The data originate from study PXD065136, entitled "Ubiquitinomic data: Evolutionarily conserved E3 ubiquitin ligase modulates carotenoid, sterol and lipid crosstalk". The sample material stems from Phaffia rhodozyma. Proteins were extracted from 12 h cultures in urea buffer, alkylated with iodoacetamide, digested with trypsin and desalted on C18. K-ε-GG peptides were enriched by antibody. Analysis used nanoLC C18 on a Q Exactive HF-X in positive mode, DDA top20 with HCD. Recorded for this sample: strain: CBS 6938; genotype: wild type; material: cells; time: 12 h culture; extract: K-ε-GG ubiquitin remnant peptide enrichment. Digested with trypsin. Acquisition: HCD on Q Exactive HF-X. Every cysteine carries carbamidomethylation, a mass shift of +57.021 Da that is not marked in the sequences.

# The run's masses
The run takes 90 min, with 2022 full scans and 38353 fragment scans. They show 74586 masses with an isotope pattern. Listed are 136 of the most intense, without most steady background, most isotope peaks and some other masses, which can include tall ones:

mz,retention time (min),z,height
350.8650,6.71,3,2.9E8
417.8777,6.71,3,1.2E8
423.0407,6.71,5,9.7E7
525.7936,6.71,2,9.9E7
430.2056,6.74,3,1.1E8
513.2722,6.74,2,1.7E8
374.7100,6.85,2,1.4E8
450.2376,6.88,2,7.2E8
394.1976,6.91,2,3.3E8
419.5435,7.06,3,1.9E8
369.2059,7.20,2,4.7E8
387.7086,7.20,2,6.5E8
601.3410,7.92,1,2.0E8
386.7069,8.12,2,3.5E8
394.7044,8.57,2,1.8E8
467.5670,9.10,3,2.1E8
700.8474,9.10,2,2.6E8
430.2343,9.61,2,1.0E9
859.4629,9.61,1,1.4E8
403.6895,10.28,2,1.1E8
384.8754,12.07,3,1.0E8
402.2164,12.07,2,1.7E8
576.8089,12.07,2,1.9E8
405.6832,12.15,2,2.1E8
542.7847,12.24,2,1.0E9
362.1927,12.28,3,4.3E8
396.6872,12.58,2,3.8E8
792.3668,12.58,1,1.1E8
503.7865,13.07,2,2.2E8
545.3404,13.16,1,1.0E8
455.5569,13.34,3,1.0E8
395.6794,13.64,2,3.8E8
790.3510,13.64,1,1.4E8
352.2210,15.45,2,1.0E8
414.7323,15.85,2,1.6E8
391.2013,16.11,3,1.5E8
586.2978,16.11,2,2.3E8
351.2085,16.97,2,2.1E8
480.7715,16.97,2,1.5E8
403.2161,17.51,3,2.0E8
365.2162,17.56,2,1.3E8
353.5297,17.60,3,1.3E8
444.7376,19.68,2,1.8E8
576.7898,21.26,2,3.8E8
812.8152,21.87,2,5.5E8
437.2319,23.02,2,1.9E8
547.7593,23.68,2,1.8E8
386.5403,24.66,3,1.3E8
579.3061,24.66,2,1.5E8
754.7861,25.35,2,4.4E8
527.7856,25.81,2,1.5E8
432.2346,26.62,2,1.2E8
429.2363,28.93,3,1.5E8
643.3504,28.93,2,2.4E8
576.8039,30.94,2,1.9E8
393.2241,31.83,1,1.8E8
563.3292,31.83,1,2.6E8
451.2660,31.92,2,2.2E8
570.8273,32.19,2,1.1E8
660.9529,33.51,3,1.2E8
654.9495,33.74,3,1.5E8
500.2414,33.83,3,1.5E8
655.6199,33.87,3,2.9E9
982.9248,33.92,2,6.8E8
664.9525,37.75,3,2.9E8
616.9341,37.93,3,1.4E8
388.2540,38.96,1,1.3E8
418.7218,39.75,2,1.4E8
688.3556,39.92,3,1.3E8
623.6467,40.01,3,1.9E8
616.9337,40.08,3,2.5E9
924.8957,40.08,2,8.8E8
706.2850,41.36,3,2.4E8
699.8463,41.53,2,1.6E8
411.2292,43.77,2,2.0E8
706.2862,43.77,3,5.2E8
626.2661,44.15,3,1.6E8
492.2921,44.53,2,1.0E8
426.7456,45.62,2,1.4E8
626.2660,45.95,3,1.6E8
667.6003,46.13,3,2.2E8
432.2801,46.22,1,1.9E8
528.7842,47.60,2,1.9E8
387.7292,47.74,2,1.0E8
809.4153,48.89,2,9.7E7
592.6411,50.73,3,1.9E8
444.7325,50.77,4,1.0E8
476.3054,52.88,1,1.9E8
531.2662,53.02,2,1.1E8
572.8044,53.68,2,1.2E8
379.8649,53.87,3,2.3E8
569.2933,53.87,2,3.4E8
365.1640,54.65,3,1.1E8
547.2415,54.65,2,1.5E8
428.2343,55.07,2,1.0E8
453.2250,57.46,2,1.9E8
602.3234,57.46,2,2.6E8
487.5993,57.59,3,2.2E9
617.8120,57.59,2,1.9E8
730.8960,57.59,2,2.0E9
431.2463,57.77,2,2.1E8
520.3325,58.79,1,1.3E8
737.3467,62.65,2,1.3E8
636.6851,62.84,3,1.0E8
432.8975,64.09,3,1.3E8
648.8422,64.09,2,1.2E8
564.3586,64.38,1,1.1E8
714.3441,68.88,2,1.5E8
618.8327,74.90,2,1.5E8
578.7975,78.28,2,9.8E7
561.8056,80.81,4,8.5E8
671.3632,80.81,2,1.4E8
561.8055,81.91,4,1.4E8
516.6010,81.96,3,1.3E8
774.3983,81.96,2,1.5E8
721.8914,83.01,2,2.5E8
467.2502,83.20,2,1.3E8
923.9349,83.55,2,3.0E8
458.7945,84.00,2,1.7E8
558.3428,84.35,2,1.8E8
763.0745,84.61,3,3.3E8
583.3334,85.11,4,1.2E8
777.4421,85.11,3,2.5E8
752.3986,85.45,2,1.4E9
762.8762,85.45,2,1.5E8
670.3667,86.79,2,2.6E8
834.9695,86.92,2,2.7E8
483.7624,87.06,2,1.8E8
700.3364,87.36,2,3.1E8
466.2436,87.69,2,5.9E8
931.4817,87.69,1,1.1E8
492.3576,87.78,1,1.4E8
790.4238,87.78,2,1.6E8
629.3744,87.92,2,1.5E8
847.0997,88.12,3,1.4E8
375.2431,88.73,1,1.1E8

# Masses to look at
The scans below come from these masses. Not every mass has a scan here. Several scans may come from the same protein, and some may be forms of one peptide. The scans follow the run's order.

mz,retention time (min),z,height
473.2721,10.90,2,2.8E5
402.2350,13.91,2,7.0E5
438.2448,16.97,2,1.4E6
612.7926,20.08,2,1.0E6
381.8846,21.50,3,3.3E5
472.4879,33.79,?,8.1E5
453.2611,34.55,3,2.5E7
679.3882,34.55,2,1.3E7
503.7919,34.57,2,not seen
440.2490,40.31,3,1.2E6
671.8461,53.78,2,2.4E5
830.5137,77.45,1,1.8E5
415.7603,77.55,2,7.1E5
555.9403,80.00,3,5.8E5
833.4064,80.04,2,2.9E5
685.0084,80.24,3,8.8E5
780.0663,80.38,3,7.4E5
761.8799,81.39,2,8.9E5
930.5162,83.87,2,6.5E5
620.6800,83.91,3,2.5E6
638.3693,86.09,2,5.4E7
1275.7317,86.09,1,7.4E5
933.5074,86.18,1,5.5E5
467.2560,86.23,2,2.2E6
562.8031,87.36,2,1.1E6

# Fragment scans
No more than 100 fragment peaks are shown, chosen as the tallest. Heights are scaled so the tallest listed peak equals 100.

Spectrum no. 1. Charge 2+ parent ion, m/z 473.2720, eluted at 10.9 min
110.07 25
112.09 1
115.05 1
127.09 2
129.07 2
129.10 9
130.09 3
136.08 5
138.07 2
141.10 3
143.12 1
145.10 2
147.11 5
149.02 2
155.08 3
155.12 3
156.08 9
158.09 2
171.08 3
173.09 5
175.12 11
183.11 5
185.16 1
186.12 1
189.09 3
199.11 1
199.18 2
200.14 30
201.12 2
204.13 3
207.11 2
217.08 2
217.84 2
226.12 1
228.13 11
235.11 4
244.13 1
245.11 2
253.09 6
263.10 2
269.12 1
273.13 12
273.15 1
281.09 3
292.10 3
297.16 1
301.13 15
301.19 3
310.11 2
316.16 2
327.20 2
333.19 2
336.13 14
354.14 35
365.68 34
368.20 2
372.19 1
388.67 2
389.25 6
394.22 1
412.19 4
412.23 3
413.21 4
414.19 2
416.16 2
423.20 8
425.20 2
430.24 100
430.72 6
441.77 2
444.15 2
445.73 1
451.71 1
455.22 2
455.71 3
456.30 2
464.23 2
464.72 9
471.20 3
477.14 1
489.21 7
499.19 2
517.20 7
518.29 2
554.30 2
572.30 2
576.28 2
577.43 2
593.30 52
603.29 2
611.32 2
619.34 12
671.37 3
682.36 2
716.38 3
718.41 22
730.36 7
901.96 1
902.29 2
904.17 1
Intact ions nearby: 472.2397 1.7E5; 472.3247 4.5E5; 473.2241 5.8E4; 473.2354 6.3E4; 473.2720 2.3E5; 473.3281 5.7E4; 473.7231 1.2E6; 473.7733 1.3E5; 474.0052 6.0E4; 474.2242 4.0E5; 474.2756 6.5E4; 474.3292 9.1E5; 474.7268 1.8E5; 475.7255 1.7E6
Ion assignments: 147.11 y1 | 389.25 y2 | 518.29 y3 | 619.34 y4 | 718.41 y5 | 228.13 b2 | 327.20 b3 | 129.10 y1-H2O | 130.09 y1-NH3 | 200.14 a2
First choice: NIVTEK(gg)K [0.99]
From: Aicarft impchase bienzyme (ADE10, A0A0F7SIV7, Phaffia rhodozyma)
Probable second peptide in the scan: TDHYPTGR (2+, m/z 473.72): 175.12 y1 | 217.08 b2 | 333.19 y3 | 354.14 b3 | 430.24 y4 | 517.20 b4 | 593.30 y5 | 730.36 y6

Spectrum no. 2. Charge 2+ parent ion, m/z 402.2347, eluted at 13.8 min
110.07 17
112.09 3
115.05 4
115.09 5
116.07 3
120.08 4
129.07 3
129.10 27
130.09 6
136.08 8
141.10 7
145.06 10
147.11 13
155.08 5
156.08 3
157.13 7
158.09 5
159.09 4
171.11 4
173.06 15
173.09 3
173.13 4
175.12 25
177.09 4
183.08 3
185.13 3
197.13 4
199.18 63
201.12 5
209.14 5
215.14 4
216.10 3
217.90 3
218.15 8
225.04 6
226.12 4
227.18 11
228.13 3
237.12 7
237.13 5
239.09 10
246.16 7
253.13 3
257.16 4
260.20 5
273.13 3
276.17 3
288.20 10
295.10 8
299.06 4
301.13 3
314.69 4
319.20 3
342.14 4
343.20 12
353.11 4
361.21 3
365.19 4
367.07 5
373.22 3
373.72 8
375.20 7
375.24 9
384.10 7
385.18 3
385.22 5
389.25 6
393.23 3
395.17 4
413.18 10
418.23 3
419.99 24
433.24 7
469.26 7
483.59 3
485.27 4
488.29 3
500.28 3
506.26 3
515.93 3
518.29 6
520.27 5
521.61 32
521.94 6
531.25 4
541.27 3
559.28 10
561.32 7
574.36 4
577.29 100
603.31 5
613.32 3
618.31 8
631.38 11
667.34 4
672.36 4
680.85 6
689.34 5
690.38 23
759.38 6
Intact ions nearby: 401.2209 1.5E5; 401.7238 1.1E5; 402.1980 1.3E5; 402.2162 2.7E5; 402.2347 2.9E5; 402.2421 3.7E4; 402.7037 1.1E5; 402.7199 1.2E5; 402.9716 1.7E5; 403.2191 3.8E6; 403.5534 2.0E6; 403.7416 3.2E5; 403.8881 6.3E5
Ion assignments: 147.11 y1 | 218.15 y2 | 319.20 y3 | 433.24 y5 | 520.27 y6 | 577.29 y7 | 690.38 y8 | 227.18 b2 | 485.27 b6 | 129.10 y1-H2O | 130.09 y1-NH3 | 201.12 y2-NH3 | 559.28 y7-H2O | 672.36 y8-H2O | 199.18 a2 | 393.23 precursor-H2O++ | 216.10 GGT internal
First choice: LLGSGGTAK [0.99]
From: Aicarft impchase bienzyme (ADE10, A0A0F7SIV7, Phaffia rhodozyma)

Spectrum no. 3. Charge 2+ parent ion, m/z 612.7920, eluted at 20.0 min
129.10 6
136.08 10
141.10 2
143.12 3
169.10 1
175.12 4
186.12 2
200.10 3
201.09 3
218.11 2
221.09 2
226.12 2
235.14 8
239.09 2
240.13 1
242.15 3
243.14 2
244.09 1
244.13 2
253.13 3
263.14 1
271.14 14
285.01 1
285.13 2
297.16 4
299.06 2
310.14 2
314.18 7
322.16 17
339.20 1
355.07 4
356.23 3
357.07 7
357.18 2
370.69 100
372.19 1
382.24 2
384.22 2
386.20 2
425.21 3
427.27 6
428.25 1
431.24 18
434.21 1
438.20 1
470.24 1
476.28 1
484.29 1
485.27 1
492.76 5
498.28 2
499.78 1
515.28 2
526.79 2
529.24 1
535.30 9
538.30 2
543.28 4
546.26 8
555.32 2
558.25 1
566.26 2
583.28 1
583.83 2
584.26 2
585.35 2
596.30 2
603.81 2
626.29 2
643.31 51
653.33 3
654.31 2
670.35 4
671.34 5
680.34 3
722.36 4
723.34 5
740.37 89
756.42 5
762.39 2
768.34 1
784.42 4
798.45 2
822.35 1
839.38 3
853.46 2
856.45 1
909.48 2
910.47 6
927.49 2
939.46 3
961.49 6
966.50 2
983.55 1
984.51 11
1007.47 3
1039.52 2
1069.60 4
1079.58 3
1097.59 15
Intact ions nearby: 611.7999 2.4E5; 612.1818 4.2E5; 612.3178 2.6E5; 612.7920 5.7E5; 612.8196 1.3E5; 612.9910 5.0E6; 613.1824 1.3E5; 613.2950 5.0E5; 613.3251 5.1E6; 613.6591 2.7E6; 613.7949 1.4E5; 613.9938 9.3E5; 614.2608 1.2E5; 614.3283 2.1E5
Ion assignments: 218.11 y2 | 386.20 y4 | 722.36 y7 | 221.09 b2 | 768.34 b7 | 839.38 b8 | 1007.47 b10 | 200.10 y2-H2O | 201.09 y2-NH3 | 271.14 y3-H2O | 822.35 b8-NH3 | 136.08 immonium Y
First choice: YGANPHQAPAQA [0.50]
From: Aicarft impchase bienzyme (ADE10, A0A0F7SIV7, Phaffia rhodozyma), if the peptide is right

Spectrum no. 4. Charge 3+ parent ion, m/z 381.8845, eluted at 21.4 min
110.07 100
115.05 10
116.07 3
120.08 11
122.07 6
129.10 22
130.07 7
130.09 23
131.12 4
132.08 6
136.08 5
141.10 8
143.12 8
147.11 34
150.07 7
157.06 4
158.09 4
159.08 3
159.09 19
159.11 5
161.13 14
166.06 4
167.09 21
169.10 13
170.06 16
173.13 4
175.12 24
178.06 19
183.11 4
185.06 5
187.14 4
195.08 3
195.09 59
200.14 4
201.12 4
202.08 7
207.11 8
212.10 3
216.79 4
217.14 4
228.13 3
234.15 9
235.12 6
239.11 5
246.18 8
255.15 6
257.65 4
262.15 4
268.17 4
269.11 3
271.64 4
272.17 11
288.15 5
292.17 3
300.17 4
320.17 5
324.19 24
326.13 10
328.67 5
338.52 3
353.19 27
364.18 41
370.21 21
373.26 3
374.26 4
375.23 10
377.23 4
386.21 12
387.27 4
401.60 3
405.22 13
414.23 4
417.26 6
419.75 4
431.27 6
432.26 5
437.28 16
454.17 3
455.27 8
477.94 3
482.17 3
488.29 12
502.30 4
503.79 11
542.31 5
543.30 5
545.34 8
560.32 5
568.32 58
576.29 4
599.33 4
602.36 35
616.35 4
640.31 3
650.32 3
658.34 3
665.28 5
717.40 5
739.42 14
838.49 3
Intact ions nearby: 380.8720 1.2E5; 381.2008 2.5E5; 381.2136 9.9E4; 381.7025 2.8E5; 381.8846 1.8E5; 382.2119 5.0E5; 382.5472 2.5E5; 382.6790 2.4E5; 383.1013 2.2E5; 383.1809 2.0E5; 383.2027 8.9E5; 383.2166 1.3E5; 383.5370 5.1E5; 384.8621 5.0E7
Ion assignments: 175.12 y1 | 262.15 y2 | 375.23 y3 | 545.34 y5 | 602.36 y6 | 739.42 y7 | 370.21 y7++ | 838.49 y8 | 419.75 y8++ | 455.27 y9++ | 503.79 y10++ | 235.12 b2 | 405.22 b4 | 271.64 b5++ | 328.67 b7++ | 158.09 y1-NH3 | 288.15 b3-H2O | 377.23 a4 | 228.13 GGI internal | 268.17 PAV internal | 110.07 immonium H
First choice: HPAVHGGILSR [0.99]
From: Aicarft impchase bienzyme (ADE10, A0A0F7SIV7, Phaffia rhodozyma)

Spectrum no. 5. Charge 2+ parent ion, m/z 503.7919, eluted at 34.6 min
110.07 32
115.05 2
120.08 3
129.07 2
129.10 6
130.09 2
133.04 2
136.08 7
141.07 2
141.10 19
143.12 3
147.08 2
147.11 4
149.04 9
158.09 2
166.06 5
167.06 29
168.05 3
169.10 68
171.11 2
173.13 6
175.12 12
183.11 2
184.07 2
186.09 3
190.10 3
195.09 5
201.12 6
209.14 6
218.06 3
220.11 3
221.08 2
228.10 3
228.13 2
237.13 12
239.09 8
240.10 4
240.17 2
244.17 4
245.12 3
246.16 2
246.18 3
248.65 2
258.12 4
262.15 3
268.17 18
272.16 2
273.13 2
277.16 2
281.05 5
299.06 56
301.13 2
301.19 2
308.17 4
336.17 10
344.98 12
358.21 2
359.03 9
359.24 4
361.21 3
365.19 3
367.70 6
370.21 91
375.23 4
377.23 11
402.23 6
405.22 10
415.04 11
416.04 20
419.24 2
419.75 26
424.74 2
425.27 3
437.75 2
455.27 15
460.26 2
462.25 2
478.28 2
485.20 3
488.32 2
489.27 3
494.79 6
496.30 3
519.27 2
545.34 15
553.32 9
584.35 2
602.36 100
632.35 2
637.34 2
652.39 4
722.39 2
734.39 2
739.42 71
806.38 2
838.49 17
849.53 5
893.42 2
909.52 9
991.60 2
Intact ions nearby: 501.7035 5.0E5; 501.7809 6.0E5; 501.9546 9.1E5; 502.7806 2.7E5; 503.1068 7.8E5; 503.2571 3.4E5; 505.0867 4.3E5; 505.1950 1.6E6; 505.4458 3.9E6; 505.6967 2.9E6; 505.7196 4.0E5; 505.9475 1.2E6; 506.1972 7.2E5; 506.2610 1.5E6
Relative to scan 4, the neutral mass is about 137.06 Da lighter. Shared peaks include scan 4's y3, y5, y6, y7, y7++, y8, y8++ and y9++. Moved by the same mass: scan 4's b4 to 268.17 (b3 here).
Ion assignments: 175.12 y1 | 262.15 y2 | 375.23 y3 | 488.32 y4 | 545.34 y5 | 602.36 y6 | 739.42 y7 | 370.21 y7++ | 838.49 y8 | 419.75 y8++ | 909.52 y9 | 455.27 y9++ | 169.10 b2 | 268.17 b3 | 405.22 b4 | 462.25 b5 | 519.27 b6 | 632.35 b7 | 158.09 y1-NH3 | 245.12 y2-NH3 | 358.21 y3-NH3 | 584.35 y6-H2O | 722.39 y7-NH3 | 361.21 y7-H2O++ | 141.10 a2 | 240.17 a3 | 377.23 a4 | 494.79 precursor-H2O++ | 115.05 GG internal | 143.12 AV-CO internal | 171.11 AV internal | 173.13 LS-CO internal | 183.11 LS-H2O internal | 195.09 HG internal | 201.12 LS internal | 209.14 VH-CO internal | 228.13 GGI internal | 237.13 VH internal | 308.17 AVH internal | 365.19 AVHG internal | 110.07 immonium H
First choice: PAVHGGILSR [0.99]
From: Aicarft impchase bienzyme (ADE10, A0A0F7SIV7, Phaffia rhodozyma)

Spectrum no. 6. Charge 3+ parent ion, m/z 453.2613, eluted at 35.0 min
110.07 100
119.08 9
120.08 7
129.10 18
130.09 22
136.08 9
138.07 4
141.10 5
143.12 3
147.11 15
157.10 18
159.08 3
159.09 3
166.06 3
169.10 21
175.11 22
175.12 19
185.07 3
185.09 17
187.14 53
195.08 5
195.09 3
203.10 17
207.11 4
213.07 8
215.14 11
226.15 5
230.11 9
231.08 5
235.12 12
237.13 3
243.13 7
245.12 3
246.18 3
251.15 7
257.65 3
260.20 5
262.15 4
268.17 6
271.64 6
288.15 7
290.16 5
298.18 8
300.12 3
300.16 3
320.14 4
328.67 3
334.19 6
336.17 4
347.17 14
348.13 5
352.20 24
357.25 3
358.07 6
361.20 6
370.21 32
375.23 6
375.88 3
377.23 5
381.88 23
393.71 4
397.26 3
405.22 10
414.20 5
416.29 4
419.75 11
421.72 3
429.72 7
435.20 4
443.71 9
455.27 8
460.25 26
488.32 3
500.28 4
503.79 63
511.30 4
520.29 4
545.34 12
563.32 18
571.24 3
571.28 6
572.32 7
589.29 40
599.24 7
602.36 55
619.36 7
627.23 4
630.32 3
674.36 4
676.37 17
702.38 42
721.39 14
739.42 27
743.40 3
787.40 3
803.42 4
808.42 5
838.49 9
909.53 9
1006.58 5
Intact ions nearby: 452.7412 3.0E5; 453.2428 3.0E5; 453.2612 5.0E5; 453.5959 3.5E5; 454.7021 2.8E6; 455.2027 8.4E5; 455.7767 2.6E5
Compared with scan 4, this peptide measures about 214.13 Da heavier. Recurring here: scan 4's y5, y6, y7, y7++, y8, y8++, y9++ and y10++. Moved by the same mass: scan 4's b4 to 619.36 (b6 here).
Ion assignments: 175.12 y1 | 262.15 y2 | 375.23 y3 | 488.32 y4 | 545.34 y5 | 602.36 y6 | 739.42 y7 | 370.21 y7++ | 838.49 y8 | 419.75 y8++ | 909.53 y9 | 455.27 y9++ | 1006.58 y10 | 503.79 y10++ | 572.32 y11++ | 381.88 y11+++ | 215.14 b2 | 352.20 b3 | 520.29 b5 | 619.36 b6 | 245.12 y2-NH3 | 563.32 y11-H2O++ | 334.19 b3-H2O | 187.14 a2 | 141.10 PA-CO internal | 169.10 PA internal | 195.09 HG internal | 235.12 HP internal | 237.13 VH internal | 251.15 LH internal | 268.17 PAV internal | 405.22 HPAV internal | 110.07 immonium H
First choice: TLHPAVHGGILSR [0.99]
From: Aicarft impchase bienzyme (ADE10, A0A0F7SIV7, Phaffia rhodozyma)

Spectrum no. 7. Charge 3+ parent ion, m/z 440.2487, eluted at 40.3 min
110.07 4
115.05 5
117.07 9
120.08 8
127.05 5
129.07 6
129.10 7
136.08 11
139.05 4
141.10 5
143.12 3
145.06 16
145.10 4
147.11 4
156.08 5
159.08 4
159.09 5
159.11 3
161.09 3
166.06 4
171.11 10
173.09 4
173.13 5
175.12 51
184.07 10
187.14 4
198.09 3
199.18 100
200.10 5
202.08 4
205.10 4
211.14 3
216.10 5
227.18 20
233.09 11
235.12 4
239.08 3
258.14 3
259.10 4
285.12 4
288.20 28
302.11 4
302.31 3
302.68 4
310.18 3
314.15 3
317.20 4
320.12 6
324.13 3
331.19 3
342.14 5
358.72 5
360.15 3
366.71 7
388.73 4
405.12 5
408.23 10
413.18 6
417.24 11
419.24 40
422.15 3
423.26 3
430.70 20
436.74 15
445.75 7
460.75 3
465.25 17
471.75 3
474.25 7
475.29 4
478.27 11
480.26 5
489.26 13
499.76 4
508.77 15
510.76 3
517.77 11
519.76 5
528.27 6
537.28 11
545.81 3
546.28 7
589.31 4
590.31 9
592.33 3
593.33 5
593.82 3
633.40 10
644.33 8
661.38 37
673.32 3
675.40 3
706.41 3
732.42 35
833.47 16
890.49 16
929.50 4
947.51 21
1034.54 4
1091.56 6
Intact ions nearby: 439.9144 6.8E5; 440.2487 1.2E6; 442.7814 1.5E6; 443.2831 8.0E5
Ion assignments: 175.12 y1 | 288.20 y2 | 419.24 y3 | 661.38 y4 | 331.19 y4++ | 732.42 y5 | 366.71 y5++ | 833.47 y6 | 417.24 y6++ | 890.49 y7 | 445.75 y7++ | 947.51 y8 | 474.25 y8++ | 1034.54 y9 | 517.77 y9++ | 1091.56 y10 | 546.28 y10++ | 227.18 b2 | 408.23 y6-H2O++ | 436.74 y7-H2O++ | 929.50 y8-H2O | 465.25 y8-H2O++ | 508.77 y9-H2O++ | 537.28 y10-H2O++ | 593.82 y11-H2O++ | 199.18 a2 | 115.05 GG internal | 117.07 GS-CO internal | 127.05 GS-H2O internal | 143.12 LG-CO internal | 145.06 GS internal | 145.10 TA-CO internal | 159.08 GT internal | 171.11 LG internal | 173.09 TA internal | 184.07 GSG-H2O internal | 198.09 GGT-H2O internal | 202.08 GSG internal | 216.10 GGT internal | 258.14 LGS internal | 259.10 GSGG internal
First choice: LLGSGGTAK(gg)MIR via the M+1 peak [0.99]
From: Aicarft impchase bienzyme (ADE10, A0A0F7SIV7, Phaffia rhodozyma)

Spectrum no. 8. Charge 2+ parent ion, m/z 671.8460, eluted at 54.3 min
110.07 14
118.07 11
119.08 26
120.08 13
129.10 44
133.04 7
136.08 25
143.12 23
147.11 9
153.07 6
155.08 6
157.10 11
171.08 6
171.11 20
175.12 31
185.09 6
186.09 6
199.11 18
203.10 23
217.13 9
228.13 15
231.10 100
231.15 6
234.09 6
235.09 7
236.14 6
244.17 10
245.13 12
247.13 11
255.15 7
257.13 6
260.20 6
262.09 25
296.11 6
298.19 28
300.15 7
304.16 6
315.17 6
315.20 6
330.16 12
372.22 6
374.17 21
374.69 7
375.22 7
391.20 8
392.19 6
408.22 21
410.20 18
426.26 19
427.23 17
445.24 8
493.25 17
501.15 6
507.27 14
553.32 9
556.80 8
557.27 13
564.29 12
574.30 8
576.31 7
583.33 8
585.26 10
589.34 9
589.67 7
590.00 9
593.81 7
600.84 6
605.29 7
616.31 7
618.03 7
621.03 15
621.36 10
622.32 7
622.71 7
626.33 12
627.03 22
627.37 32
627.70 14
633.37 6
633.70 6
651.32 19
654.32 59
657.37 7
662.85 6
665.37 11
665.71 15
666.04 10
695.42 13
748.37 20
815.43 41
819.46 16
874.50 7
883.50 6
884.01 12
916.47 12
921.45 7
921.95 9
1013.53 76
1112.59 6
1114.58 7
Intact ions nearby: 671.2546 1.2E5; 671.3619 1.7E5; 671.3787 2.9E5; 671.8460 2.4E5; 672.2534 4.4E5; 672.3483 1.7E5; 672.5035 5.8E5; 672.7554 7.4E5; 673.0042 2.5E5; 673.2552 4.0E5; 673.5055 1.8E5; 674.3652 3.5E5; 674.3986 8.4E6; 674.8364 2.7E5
Ion assignments: 175.12 y1 | 304.16 y2 | 605.29 y5 | 815.43 y7 | 408.22 y7++ | 916.47 y8 | 1013.53 y9 | 507.27 y9++ | 1112.59 y10 | 556.80 y10++ | 231.10 b2 | 330.16 b3 | 203.10 a2
First choice: TEVPTPLTAEER [0.99]
From: Aicarft impchase bienzyme (ADE10, A0A0F7SIV7, Phaffia rhodozyma)

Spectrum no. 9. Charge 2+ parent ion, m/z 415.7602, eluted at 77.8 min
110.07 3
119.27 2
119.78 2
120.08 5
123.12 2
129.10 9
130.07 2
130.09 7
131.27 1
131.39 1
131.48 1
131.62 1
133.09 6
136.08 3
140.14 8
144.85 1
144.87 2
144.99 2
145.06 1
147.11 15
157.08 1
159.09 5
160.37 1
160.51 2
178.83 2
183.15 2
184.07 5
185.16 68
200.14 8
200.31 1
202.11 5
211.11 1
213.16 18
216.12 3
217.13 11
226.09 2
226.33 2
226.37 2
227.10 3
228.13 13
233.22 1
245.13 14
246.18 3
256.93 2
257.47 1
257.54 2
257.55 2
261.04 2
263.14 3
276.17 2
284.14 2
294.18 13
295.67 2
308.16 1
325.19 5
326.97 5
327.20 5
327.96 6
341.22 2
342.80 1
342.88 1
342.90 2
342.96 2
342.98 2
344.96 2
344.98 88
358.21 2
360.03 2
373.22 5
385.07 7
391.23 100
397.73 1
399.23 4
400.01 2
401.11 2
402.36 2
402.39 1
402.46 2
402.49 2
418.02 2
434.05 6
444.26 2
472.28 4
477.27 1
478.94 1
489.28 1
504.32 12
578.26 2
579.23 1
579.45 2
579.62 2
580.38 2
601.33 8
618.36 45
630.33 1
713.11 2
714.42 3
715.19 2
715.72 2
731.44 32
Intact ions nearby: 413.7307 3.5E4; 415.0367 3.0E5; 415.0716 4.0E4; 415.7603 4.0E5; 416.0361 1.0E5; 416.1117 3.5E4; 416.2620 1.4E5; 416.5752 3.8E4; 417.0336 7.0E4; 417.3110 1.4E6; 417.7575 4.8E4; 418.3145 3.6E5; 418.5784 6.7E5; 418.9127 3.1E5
Ion assignments: 147.11 y1 | 294.18 y2 | 391.23 y3 | 504.32 y4 | 618.36 y5 | 731.44 y6 | 213.16 b2 | 327.20 b3 | 129.10 y1-H2O | 130.09 y1-NH3 | 276.17 y2-H2O | 373.22 y3-H2O | 601.33 y5-NH3 | 714.42 y6-NH3 | 185.16 a2 | 200.14 LN-CO internal | 217.13 PF-CO internal | 228.13 LN internal | 245.13 PF internal | 325.19 NLP internal | 341.22 LNL internal | 358.21 LPF internal | 120.08 immonium F
First choice: VLNLPFK [0.99]
From: Aicarft impchase bienzyme (ADE10, A0A0F7SIV7, Phaffia rhodozyma)

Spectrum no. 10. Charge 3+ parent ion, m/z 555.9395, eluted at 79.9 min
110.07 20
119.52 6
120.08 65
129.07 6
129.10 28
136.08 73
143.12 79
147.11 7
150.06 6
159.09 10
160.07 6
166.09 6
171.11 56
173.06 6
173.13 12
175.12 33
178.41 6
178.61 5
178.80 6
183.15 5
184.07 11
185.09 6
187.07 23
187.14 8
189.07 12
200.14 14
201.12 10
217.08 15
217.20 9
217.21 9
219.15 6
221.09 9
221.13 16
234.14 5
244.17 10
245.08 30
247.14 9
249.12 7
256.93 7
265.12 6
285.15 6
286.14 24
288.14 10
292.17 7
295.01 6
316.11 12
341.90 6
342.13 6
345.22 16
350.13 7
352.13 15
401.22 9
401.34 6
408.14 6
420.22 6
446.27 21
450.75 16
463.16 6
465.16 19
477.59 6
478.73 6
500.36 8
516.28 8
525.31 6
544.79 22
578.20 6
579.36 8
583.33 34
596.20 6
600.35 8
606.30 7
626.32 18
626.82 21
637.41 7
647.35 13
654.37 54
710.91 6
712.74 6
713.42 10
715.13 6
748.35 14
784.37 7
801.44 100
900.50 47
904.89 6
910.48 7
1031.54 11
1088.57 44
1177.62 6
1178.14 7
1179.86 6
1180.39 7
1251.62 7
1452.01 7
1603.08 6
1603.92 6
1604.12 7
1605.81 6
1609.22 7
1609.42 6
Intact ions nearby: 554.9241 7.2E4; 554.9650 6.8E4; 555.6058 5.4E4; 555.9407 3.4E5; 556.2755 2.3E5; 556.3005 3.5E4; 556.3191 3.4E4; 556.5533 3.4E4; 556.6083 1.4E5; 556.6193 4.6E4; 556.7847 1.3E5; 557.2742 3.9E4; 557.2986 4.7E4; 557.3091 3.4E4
Ion assignments: 175.12 y1 | 345.22 y3 | 446.27 y4 | 583.33 y5 | 292.17 y5++ | 654.37 y6 | 801.44 y7 | 401.22 y7++ | 900.50 y8 | 450.75 y8++ | 1031.54 y9 | 516.28 y9++ | 1088.57 y10 | 544.79 y10++ | 1251.62 y11 | 626.32 y11++ | 748.35 y13++ | 171.11 b2 | 286.14 b3 | 143.12 a2 | 187.07 AD internal | 189.07 GM internal | 217.08 DE-CO internal | 219.15 VF-CO internal | 221.09 YG internal | 245.08 DE internal | 247.14 VF internal | 288.14 GMV internal | 316.11 ADE internal | 350.13 EYG internal | 352.13 YGM internal | 408.14 DEY internal | 465.16 DEYG internal | 110.07 immonium H | 120.08 immonium F | 136.08 immonium Y | 626.82 y11++ iso1
First choice: VADEYGMVFAHTGLR [0.99]
From: Aicarft impchase bienzyme (ADE10, A0A0F7SIV7, Phaffia rhodozyma)

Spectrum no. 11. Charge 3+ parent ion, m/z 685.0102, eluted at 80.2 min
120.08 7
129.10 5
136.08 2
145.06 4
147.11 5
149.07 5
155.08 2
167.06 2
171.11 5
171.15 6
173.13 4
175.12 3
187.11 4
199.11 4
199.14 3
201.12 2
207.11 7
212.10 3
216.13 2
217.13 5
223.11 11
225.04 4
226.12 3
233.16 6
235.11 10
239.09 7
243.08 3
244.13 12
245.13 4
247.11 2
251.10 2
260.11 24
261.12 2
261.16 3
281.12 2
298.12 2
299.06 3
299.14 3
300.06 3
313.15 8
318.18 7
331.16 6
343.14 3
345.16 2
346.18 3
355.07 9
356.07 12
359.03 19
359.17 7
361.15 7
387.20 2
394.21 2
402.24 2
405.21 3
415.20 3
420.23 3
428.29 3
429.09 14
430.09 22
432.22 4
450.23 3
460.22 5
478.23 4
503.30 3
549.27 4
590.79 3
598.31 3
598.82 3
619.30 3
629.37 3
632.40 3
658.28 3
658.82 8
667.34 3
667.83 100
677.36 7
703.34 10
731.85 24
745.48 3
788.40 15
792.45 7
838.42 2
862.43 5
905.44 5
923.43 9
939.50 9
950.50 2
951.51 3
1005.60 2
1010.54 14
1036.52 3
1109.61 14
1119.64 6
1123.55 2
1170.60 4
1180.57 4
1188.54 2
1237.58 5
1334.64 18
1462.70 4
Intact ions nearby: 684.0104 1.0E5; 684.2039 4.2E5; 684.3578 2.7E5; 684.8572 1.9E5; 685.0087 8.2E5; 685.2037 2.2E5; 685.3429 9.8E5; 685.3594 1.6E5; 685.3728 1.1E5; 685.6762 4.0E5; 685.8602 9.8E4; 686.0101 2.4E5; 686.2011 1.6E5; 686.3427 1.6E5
Ion assignments: 147.11 y1 | 420.23 y3 | 549.27 y4 | 677.36 y5 | 923.43 y7 | 1036.52 y8 | 1123.55 y9 | 1180.57 y10 | 590.79 y10++ | 1237.58 y11 | 619.30 y11++ | 1334.64 y12 | 667.83 y12++ | 703.34 y13++ | 1462.70 y14 | 731.85 y14++ | 788.40 y15++ | 905.44 y17++ | 145.06 b2 | 244.13 b3 | 331.16 b4 | 478.23 b5 | 129.10 y1-H2O | 658.82 y12-H2O++ | 226.12 b3-H2O | 313.15 b4-H2O | 460.22 b5-H2O | 216.13 a3 | 450.23 a5 | 155.08 PG internal | 171.11 IG internal | 173.13 SI-CO internal | 187.11 VS internal | 201.12 SI internal | 207.11 SF-CO internal | 212.10 PGG internal | 233.16 FI-CO internal | 235.11 SF internal | 261.16 FI internal | 299.14 PGGS internal | 318.18 FIG internal | 405.21 SFIG internal | 120.08 immonium F
First choice: SGVSFIGAPGGSIMDKECIK [0.99]
From: Aicarft impchase bienzyme (ADE10, A0A0F7SIV7, Phaffia rhodozyma)

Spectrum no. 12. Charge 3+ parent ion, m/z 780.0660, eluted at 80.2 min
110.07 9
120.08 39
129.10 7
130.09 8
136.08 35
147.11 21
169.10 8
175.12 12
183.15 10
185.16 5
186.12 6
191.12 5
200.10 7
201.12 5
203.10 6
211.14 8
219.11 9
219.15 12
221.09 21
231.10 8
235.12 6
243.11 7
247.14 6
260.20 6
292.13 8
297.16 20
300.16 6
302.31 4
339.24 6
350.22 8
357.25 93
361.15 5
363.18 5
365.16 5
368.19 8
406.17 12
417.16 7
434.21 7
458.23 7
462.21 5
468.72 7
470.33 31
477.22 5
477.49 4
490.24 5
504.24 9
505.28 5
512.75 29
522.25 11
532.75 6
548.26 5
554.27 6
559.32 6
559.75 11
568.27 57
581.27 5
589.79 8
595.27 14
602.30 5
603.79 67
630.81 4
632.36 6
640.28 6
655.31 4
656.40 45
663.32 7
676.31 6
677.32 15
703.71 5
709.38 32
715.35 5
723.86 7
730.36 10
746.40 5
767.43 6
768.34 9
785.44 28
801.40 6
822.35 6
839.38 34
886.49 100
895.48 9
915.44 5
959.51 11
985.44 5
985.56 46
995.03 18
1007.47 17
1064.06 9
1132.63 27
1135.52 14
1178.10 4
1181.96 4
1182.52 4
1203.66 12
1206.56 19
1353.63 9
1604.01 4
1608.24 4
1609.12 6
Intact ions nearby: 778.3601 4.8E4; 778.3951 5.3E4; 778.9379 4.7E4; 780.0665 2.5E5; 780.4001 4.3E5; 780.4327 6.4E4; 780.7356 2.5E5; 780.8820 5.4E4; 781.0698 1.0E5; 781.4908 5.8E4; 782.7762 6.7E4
Ion assignments: 147.11 y1 | 260.20 y2 | 357.25 y3 | 470.33 y4 | 656.40 y6 | 785.44 y7 | 886.49 y8 | 985.56 y9 | 1132.63 y10 | 1203.66 y11 | 221.09 b2 | 292.13 b3 | 406.17 b4 | 640.28 b6 | 768.34 b7 | 839.38 b8 | 468.72 b9++ | 1007.47 b10 | 504.24 b10++ | 1135.52 b11 | 568.27 b11++ | 1206.56 b12 | 603.79 b12++ | 1353.63 b13 | 677.32 b13++ | 129.10 y1-H2O | 130.09 y1-NH3 | 339.24 y3-H2O | 767.43 y7-H2O | 822.35 b8-NH3 | 559.75 b11-NH3++ | 595.27 b12-NH3++ | 169.10 AP internal | 183.15 LP-CO internal | 191.12 AF-CO internal | 200.10 QA internal | 201.12 VT internal | 203.10 TE-CO internal | 211.14 LP internal | 219.11 AF internal | 219.15 FV-CO internal | 231.10 TE internal | 235.12 PH internal | 243.11 GAN internal | 247.14 FV internal | 297.16 QAP internal | 300.16 GEL internal | 363.18 PHQ internal | 368.19 QAPA internal | 417.16 TEGE internal | 434.21 PHQA internal | 477.22 NPHQ internal | 602.30 PHQAPA internal | 110.07 immonium H | 120.08 immonium F | 136.08 immonium Y
First choice: YGANPHQAPAQAFVTEGELPIK [0.99]
From: Aicarft impchase bienzyme (ADE10, A0A0F7SIV7, Phaffia rhodozyma)

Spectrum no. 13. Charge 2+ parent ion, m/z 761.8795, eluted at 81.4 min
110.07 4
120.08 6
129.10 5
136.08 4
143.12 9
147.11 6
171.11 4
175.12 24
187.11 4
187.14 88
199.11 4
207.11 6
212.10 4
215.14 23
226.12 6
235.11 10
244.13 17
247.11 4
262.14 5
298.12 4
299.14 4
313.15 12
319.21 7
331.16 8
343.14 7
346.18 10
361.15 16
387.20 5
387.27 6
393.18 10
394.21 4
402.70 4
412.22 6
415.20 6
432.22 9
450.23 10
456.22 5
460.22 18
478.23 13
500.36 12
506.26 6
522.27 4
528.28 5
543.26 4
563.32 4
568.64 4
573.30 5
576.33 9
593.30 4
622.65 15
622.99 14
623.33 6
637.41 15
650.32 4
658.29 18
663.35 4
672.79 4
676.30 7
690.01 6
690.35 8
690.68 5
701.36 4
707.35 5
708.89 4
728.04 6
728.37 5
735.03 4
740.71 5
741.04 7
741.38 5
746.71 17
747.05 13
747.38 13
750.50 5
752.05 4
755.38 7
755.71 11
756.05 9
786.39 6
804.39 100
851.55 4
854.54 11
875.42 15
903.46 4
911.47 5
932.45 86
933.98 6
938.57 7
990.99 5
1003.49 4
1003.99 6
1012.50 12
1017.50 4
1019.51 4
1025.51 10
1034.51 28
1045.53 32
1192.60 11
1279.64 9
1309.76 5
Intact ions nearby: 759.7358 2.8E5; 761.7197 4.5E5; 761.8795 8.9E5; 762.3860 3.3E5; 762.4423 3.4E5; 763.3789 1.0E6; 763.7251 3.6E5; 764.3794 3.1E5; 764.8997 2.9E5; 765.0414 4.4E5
Compared with scan 11, the neutral mass is about 530.26 Da lighter. Recurring here: that scan's b3, b4, b5 and y1. Shifted by that mass, divided by the ion's charge: that scan's y8 to 506.26 (y4 here), y10 to 650.32 (y6 here), y12 to 804.39 (y8 here), y12++ to 402.70 (y8++ here), y14 to 932.45 (y10 here).
Ion assignments: 147.11 y1 | 262.14 y2 | 393.18 y3 | 506.26 y4 | 593.30 y5 | 650.32 y6 | 707.35 y7 | 804.39 y8 | 402.70 y8++ | 875.42 y9 | 932.45 y10 | 1045.53 y11 | 1192.60 y12 | 1279.64 y13 | 244.13 b3 | 331.16 b4 | 478.23 b5 | 1017.50 b12 | 129.10 y1-H2O | 786.39 y8-H2O | 226.12 b3-H2O | 313.15 b4-H2O | 460.22 b5-H2O | 573.30 b6-H2O | 701.36 b8-H2O | 450.23 a5 | 212.10 PGG internal | 299.14 PGGS internal | 412.22 PGGSI internal | 543.26 PGGSIM internal | 120.08 immonium F
First choice: SGVSFIGAPGGSIMDK [0.99]
From: Aicarft impchase bienzyme (ADE10, A0A0F7SIV7, Phaffia rhodozyma)

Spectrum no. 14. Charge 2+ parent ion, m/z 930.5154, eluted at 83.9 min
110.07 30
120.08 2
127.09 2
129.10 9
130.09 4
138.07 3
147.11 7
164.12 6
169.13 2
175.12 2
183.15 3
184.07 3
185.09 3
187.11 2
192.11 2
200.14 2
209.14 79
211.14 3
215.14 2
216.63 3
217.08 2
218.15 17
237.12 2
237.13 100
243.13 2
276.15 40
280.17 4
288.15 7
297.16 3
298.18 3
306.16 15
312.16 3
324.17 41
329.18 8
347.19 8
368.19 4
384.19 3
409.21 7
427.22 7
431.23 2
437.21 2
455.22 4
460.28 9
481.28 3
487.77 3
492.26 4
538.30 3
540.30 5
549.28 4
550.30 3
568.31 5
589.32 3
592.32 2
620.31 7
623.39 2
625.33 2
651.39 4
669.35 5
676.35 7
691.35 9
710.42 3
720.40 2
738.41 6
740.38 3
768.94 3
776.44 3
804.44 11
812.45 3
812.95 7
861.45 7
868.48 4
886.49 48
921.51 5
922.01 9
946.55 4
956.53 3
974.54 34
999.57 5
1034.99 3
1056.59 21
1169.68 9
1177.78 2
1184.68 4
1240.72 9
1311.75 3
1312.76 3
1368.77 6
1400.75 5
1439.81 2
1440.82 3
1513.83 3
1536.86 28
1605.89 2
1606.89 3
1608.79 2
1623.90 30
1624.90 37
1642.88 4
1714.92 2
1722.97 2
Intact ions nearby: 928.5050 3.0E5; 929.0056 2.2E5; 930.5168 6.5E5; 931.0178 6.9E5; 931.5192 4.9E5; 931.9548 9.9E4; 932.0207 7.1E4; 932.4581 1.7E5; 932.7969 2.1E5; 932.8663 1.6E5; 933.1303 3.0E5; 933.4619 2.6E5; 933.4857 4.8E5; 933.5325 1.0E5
Ion assignments: 147.11 y1 | 218.15 y2 | 347.19 y3 | 460.28 y4 | 589.32 y5 | 676.35 y6 | 886.49 y8 | 999.57 y9 | 1056.59 y10 | 1169.68 y11 | 1240.72 y12 | 1311.75 y13 | 1368.77 y14 | 1439.81 y15 | 720.40 y15++ | 1536.86 y16 | 768.94 y16++ | 1623.90 y17 | 812.45 y17++ | 1722.97 y18 | 237.13 b2 | 324.17 b3 | 492.26 b5 | 549.28 b6 | 620.31 b7 | 691.35 b8 | 804.44 b9 | 861.45 b10 | 431.23 b10++ | 974.54 b11 | 487.77 b11++ | 1184.68 b13 | 1400.75 b15 | 1513.83 b16 | 1642.88 b17 | 129.10 y1-H2O | 130.09 y1-NH3 | 200.14 y2-H2O | 329.18 y3-H2O | 868.48 y8-H2O | 1605.89 y17-H2O | 306.16 b3-H2O | 956.53 b11-H2O | 209.14 a2 | 592.32 a7 | 776.44 a9 | 946.55 a11 | 921.51 precursor-H2O++ | 183.15 LP-CO internal | 185.09 SP internal | 187.11 VS internal | 211.14 LP internal | 215.14 EI-CO internal | 217.08 SE internal | 243.13 EI internal | 280.17 PLS-H2O internal | 297.16 PAGA internal | 298.18 PLS internal | 368.19 PAGAA internal | 427.22 PLSE internal | 481.28 PAGAAL internal | 540.30 PLSEI internal | 669.35 PLSEIE internal | 110.07 immonium H | 922.01 precursor-H2O++ iso1 | 1312.76 y13 iso1 | 1440.82 y15 iso1 | 1606.89 y17-H2O iso1 | 1624.90 y17 iso1
First choice: HVSPAGAALGLPLSEIEAK [0.99]
From: Aicarft impchase bienzyme (ADE10, A0A0F7SIV7, Phaffia rhodozyma)

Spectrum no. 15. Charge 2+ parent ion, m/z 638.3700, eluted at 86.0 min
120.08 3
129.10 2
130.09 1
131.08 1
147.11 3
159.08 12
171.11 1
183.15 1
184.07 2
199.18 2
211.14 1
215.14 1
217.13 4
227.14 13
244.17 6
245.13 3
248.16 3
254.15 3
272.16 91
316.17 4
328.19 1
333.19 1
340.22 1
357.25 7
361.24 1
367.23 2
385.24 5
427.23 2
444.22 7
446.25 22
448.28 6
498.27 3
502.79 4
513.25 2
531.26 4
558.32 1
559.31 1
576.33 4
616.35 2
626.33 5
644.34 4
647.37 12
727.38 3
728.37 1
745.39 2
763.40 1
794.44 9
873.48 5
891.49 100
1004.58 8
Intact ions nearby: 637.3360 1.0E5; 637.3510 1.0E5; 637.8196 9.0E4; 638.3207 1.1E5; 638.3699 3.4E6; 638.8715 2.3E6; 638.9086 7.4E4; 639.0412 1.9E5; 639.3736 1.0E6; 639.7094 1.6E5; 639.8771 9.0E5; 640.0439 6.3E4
Ion assignments: 147.11 y1 | 248.16 y2 | 361.24 y3 | 448.28 y4 | 576.33 y5 | 647.37 y6 | 794.44 y7 | 891.49 y8 | 446.25 y8++ | 1004.58 y9 | 502.79 y9++ | 159.08 b2 | 272.16 b3 | 385.24 b4 | 129.10 y1-H2O | 130.09 y1-NH3 | 558.32 y5-H2O | 559.31 y5-NH3 | 873.48 y8-H2O | 254.15 b3-H2O | 367.23 b4-H2O | 131.08 a2 | 244.17 a3 | 357.25 a4 | 171.11 GL internal | 183.15 LP-CO internal | 211.14 LP internal | 215.14 LT internal | 217.13 PF-CO internal | 245.13 PF internal | 316.17 PFA internal | 444.22 PFAQ internal | 531.26 PFAQS internal | 644.34 PFAQSL internal | 120.08 immonium F
First choice: TGLLPFAQSLTK [0.99]
From: Aicarft impchase bienzyme (ADE10, A0A0F7SIV7, Phaffia rhodozyma)

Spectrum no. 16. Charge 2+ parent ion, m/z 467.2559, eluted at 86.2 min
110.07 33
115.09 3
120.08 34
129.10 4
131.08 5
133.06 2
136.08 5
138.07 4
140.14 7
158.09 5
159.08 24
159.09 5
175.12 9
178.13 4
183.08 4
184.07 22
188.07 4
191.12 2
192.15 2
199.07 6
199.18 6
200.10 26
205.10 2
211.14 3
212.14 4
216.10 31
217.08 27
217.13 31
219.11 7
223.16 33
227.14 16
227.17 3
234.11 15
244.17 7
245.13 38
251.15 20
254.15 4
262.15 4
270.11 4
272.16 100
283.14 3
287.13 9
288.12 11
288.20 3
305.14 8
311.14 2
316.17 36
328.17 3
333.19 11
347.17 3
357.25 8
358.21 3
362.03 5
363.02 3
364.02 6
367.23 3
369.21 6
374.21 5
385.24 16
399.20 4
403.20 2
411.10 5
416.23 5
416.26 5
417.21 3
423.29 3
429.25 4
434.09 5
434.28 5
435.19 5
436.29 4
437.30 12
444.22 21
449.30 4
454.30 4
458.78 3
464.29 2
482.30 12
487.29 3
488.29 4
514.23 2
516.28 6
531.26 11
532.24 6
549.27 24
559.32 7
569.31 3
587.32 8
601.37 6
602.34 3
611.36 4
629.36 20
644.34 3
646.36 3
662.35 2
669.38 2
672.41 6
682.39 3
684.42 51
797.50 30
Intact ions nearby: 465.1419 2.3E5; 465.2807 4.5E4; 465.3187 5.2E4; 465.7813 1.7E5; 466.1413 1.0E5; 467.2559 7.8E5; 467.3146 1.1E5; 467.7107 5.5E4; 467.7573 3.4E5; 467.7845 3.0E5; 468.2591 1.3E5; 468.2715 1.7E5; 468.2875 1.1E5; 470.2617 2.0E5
Compared with scan 15, this peptide measures about 342.23 Da lighter. Shared peaks include that scan's b2, b3 and b4. Shifted by that mass: scan 15's y5 to 234.11 (y2 here), y6 to 305.14 (y3 here), y8 to 549.27 (y5 here), y9 to 662.35 (y6 here).
Ion assignments: 234.11 y2 | 305.14 y3 | 549.27 y5 | 662.35 y6 | 159.08 b2 | 272.16 b3 | 385.24 b4 | 482.30 b5 | 629.36 b6 | 216.10 y2-H2O | 217.08 y2-NH3 | 287.13 y3-H2O | 288.12 y3-NH3 | 435.19 y4-NH3 | 531.26 y5-H2O | 532.24 y5-NH3 | 644.34 y6-H2O | 254.15 b3-H2O | 367.23 b4-H2O | 464.29 b5-H2O | 611.36 b6-H2O | 682.39 b7-H2O | 131.08 a2 | 244.17 a3 | 357.25 a4 | 454.30 a5 | 601.37 a6 | 316.17 PFA internal | 347.17 FAQ internal | 358.21 LPF internal | 429.25 LPFA internal | 444.22 PFAQ internal | 120.08 immonium F
First choice: TGLLPFAQS [0.99]
From: Aicarft impchase bienzyme (ADE10, A0A0F7SIV7, Phaffia rhodozyma)

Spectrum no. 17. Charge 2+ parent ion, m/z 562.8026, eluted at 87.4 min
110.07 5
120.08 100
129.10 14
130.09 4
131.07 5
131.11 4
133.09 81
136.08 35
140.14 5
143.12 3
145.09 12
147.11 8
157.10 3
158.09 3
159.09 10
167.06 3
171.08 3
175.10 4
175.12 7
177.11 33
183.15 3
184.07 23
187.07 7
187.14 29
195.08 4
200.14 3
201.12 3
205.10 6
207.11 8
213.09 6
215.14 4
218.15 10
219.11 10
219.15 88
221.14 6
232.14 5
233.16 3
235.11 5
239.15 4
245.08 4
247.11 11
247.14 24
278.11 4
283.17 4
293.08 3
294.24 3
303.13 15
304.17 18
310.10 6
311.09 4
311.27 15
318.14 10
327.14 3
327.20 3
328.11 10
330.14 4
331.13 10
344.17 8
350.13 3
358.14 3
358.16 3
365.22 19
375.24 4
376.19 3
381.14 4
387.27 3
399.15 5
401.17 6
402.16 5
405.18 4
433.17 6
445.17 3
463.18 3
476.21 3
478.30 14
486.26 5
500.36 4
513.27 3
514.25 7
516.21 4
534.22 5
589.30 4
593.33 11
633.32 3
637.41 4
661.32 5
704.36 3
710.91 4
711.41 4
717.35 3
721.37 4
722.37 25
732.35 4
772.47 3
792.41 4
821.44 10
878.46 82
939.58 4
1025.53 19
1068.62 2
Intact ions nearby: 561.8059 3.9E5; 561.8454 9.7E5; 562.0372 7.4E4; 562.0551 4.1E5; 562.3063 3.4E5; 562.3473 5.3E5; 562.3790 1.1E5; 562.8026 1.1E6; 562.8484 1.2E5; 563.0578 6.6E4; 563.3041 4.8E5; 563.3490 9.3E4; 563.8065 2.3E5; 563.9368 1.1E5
Ion assignments: 147.11 y1 | 218.15 y2 | 365.22 y3 | 478.30 y4 | 593.33 y5 | 722.37 y6 | 821.44 y7 | 878.46 y8 | 1025.53 y9 | 513.27 y9++ | 247.14 b2 | 304.17 b3 | 129.10 y1-H2O | 130.09 y1-NH3 | 200.14 y2-H2O | 201.12 y2-NH3 | 704.36 y6-H2O | 219.15 a2 | 157.10 GV internal | 205.10 FG internal | 219.11 FA internal | 245.08 ED internal | 358.16 EDL internal | 376.19 DLF internal | 401.17 GVED internal | 120.08 immonium F
First choice: VFGVEDLFAK [0.99]
From: Aicarft impchase bienzyme (ADE10, A0A0F7SIV7, Phaffia rhodozyma)

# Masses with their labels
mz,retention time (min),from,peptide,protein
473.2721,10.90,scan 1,NIVTEK(gg)K,ADE10
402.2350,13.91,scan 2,LLGSGGTAK,ADE10
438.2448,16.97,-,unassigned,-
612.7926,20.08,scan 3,YGANPHQAPAQA (uncertain),"ADE10, if the peptide is right"
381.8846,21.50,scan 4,HPAVHGGILSR,ADE10
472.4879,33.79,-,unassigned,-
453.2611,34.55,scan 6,TLHPAVHGGILSR,ADE10
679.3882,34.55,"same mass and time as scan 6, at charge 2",TLHPAVHGGILSR,ADE10
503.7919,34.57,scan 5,PAVHGGILSR,ADE10
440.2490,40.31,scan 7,LLGSGGTAK(gg)MIR via the M+1 peak,ADE10
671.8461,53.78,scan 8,TEVPTPLTAEER,ADE10
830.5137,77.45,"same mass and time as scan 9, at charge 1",VLNLPFK,ADE10
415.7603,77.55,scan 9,VLNLPFK,ADE10
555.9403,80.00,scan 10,VADEYGMVFAHTGLR,ADE10
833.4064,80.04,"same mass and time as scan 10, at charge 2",VADEYGMVFAHTGLR,ADE10
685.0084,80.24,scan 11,SGVSFIGAPGGSIMDKECIK,ADE10
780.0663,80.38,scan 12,YGANPHQAPAQAFVTEGELPIK,ADE10
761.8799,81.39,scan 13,SGVSFIGAPGGSIMDK,ADE10
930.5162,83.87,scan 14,HVSPAGAALGLPLSEIEAK,ADE10
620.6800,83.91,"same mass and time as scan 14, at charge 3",HVSPAGAALGLPLSEIEAK,ADE10
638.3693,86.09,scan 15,TGLLPFAQSLTK,ADE10
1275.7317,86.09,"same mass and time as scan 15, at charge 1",TGLLPFAQSLTK,ADE10
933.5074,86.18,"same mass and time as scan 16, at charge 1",TGLLPFAQS,ADE10
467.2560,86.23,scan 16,TGLLPFAQS,ADE10
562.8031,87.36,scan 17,VFGVEDLFAK,ADE10

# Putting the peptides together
- Scans 1, 2, 4, 5, 6, 7, 8, 9, 10, 11, 12, 13, 14, 15, 16 and 17: 16 peptides of Aicarft impchase bienzyme (ADE10, A0A0F7SIV7, Phaffia rhodozyma). These scans cover residues 18-29, 34-45, 70-82, 218-239, 280-308, 417-423, 488-494, 530-541 and 571-605 of its 609 residues. Scan 3 may belong here too.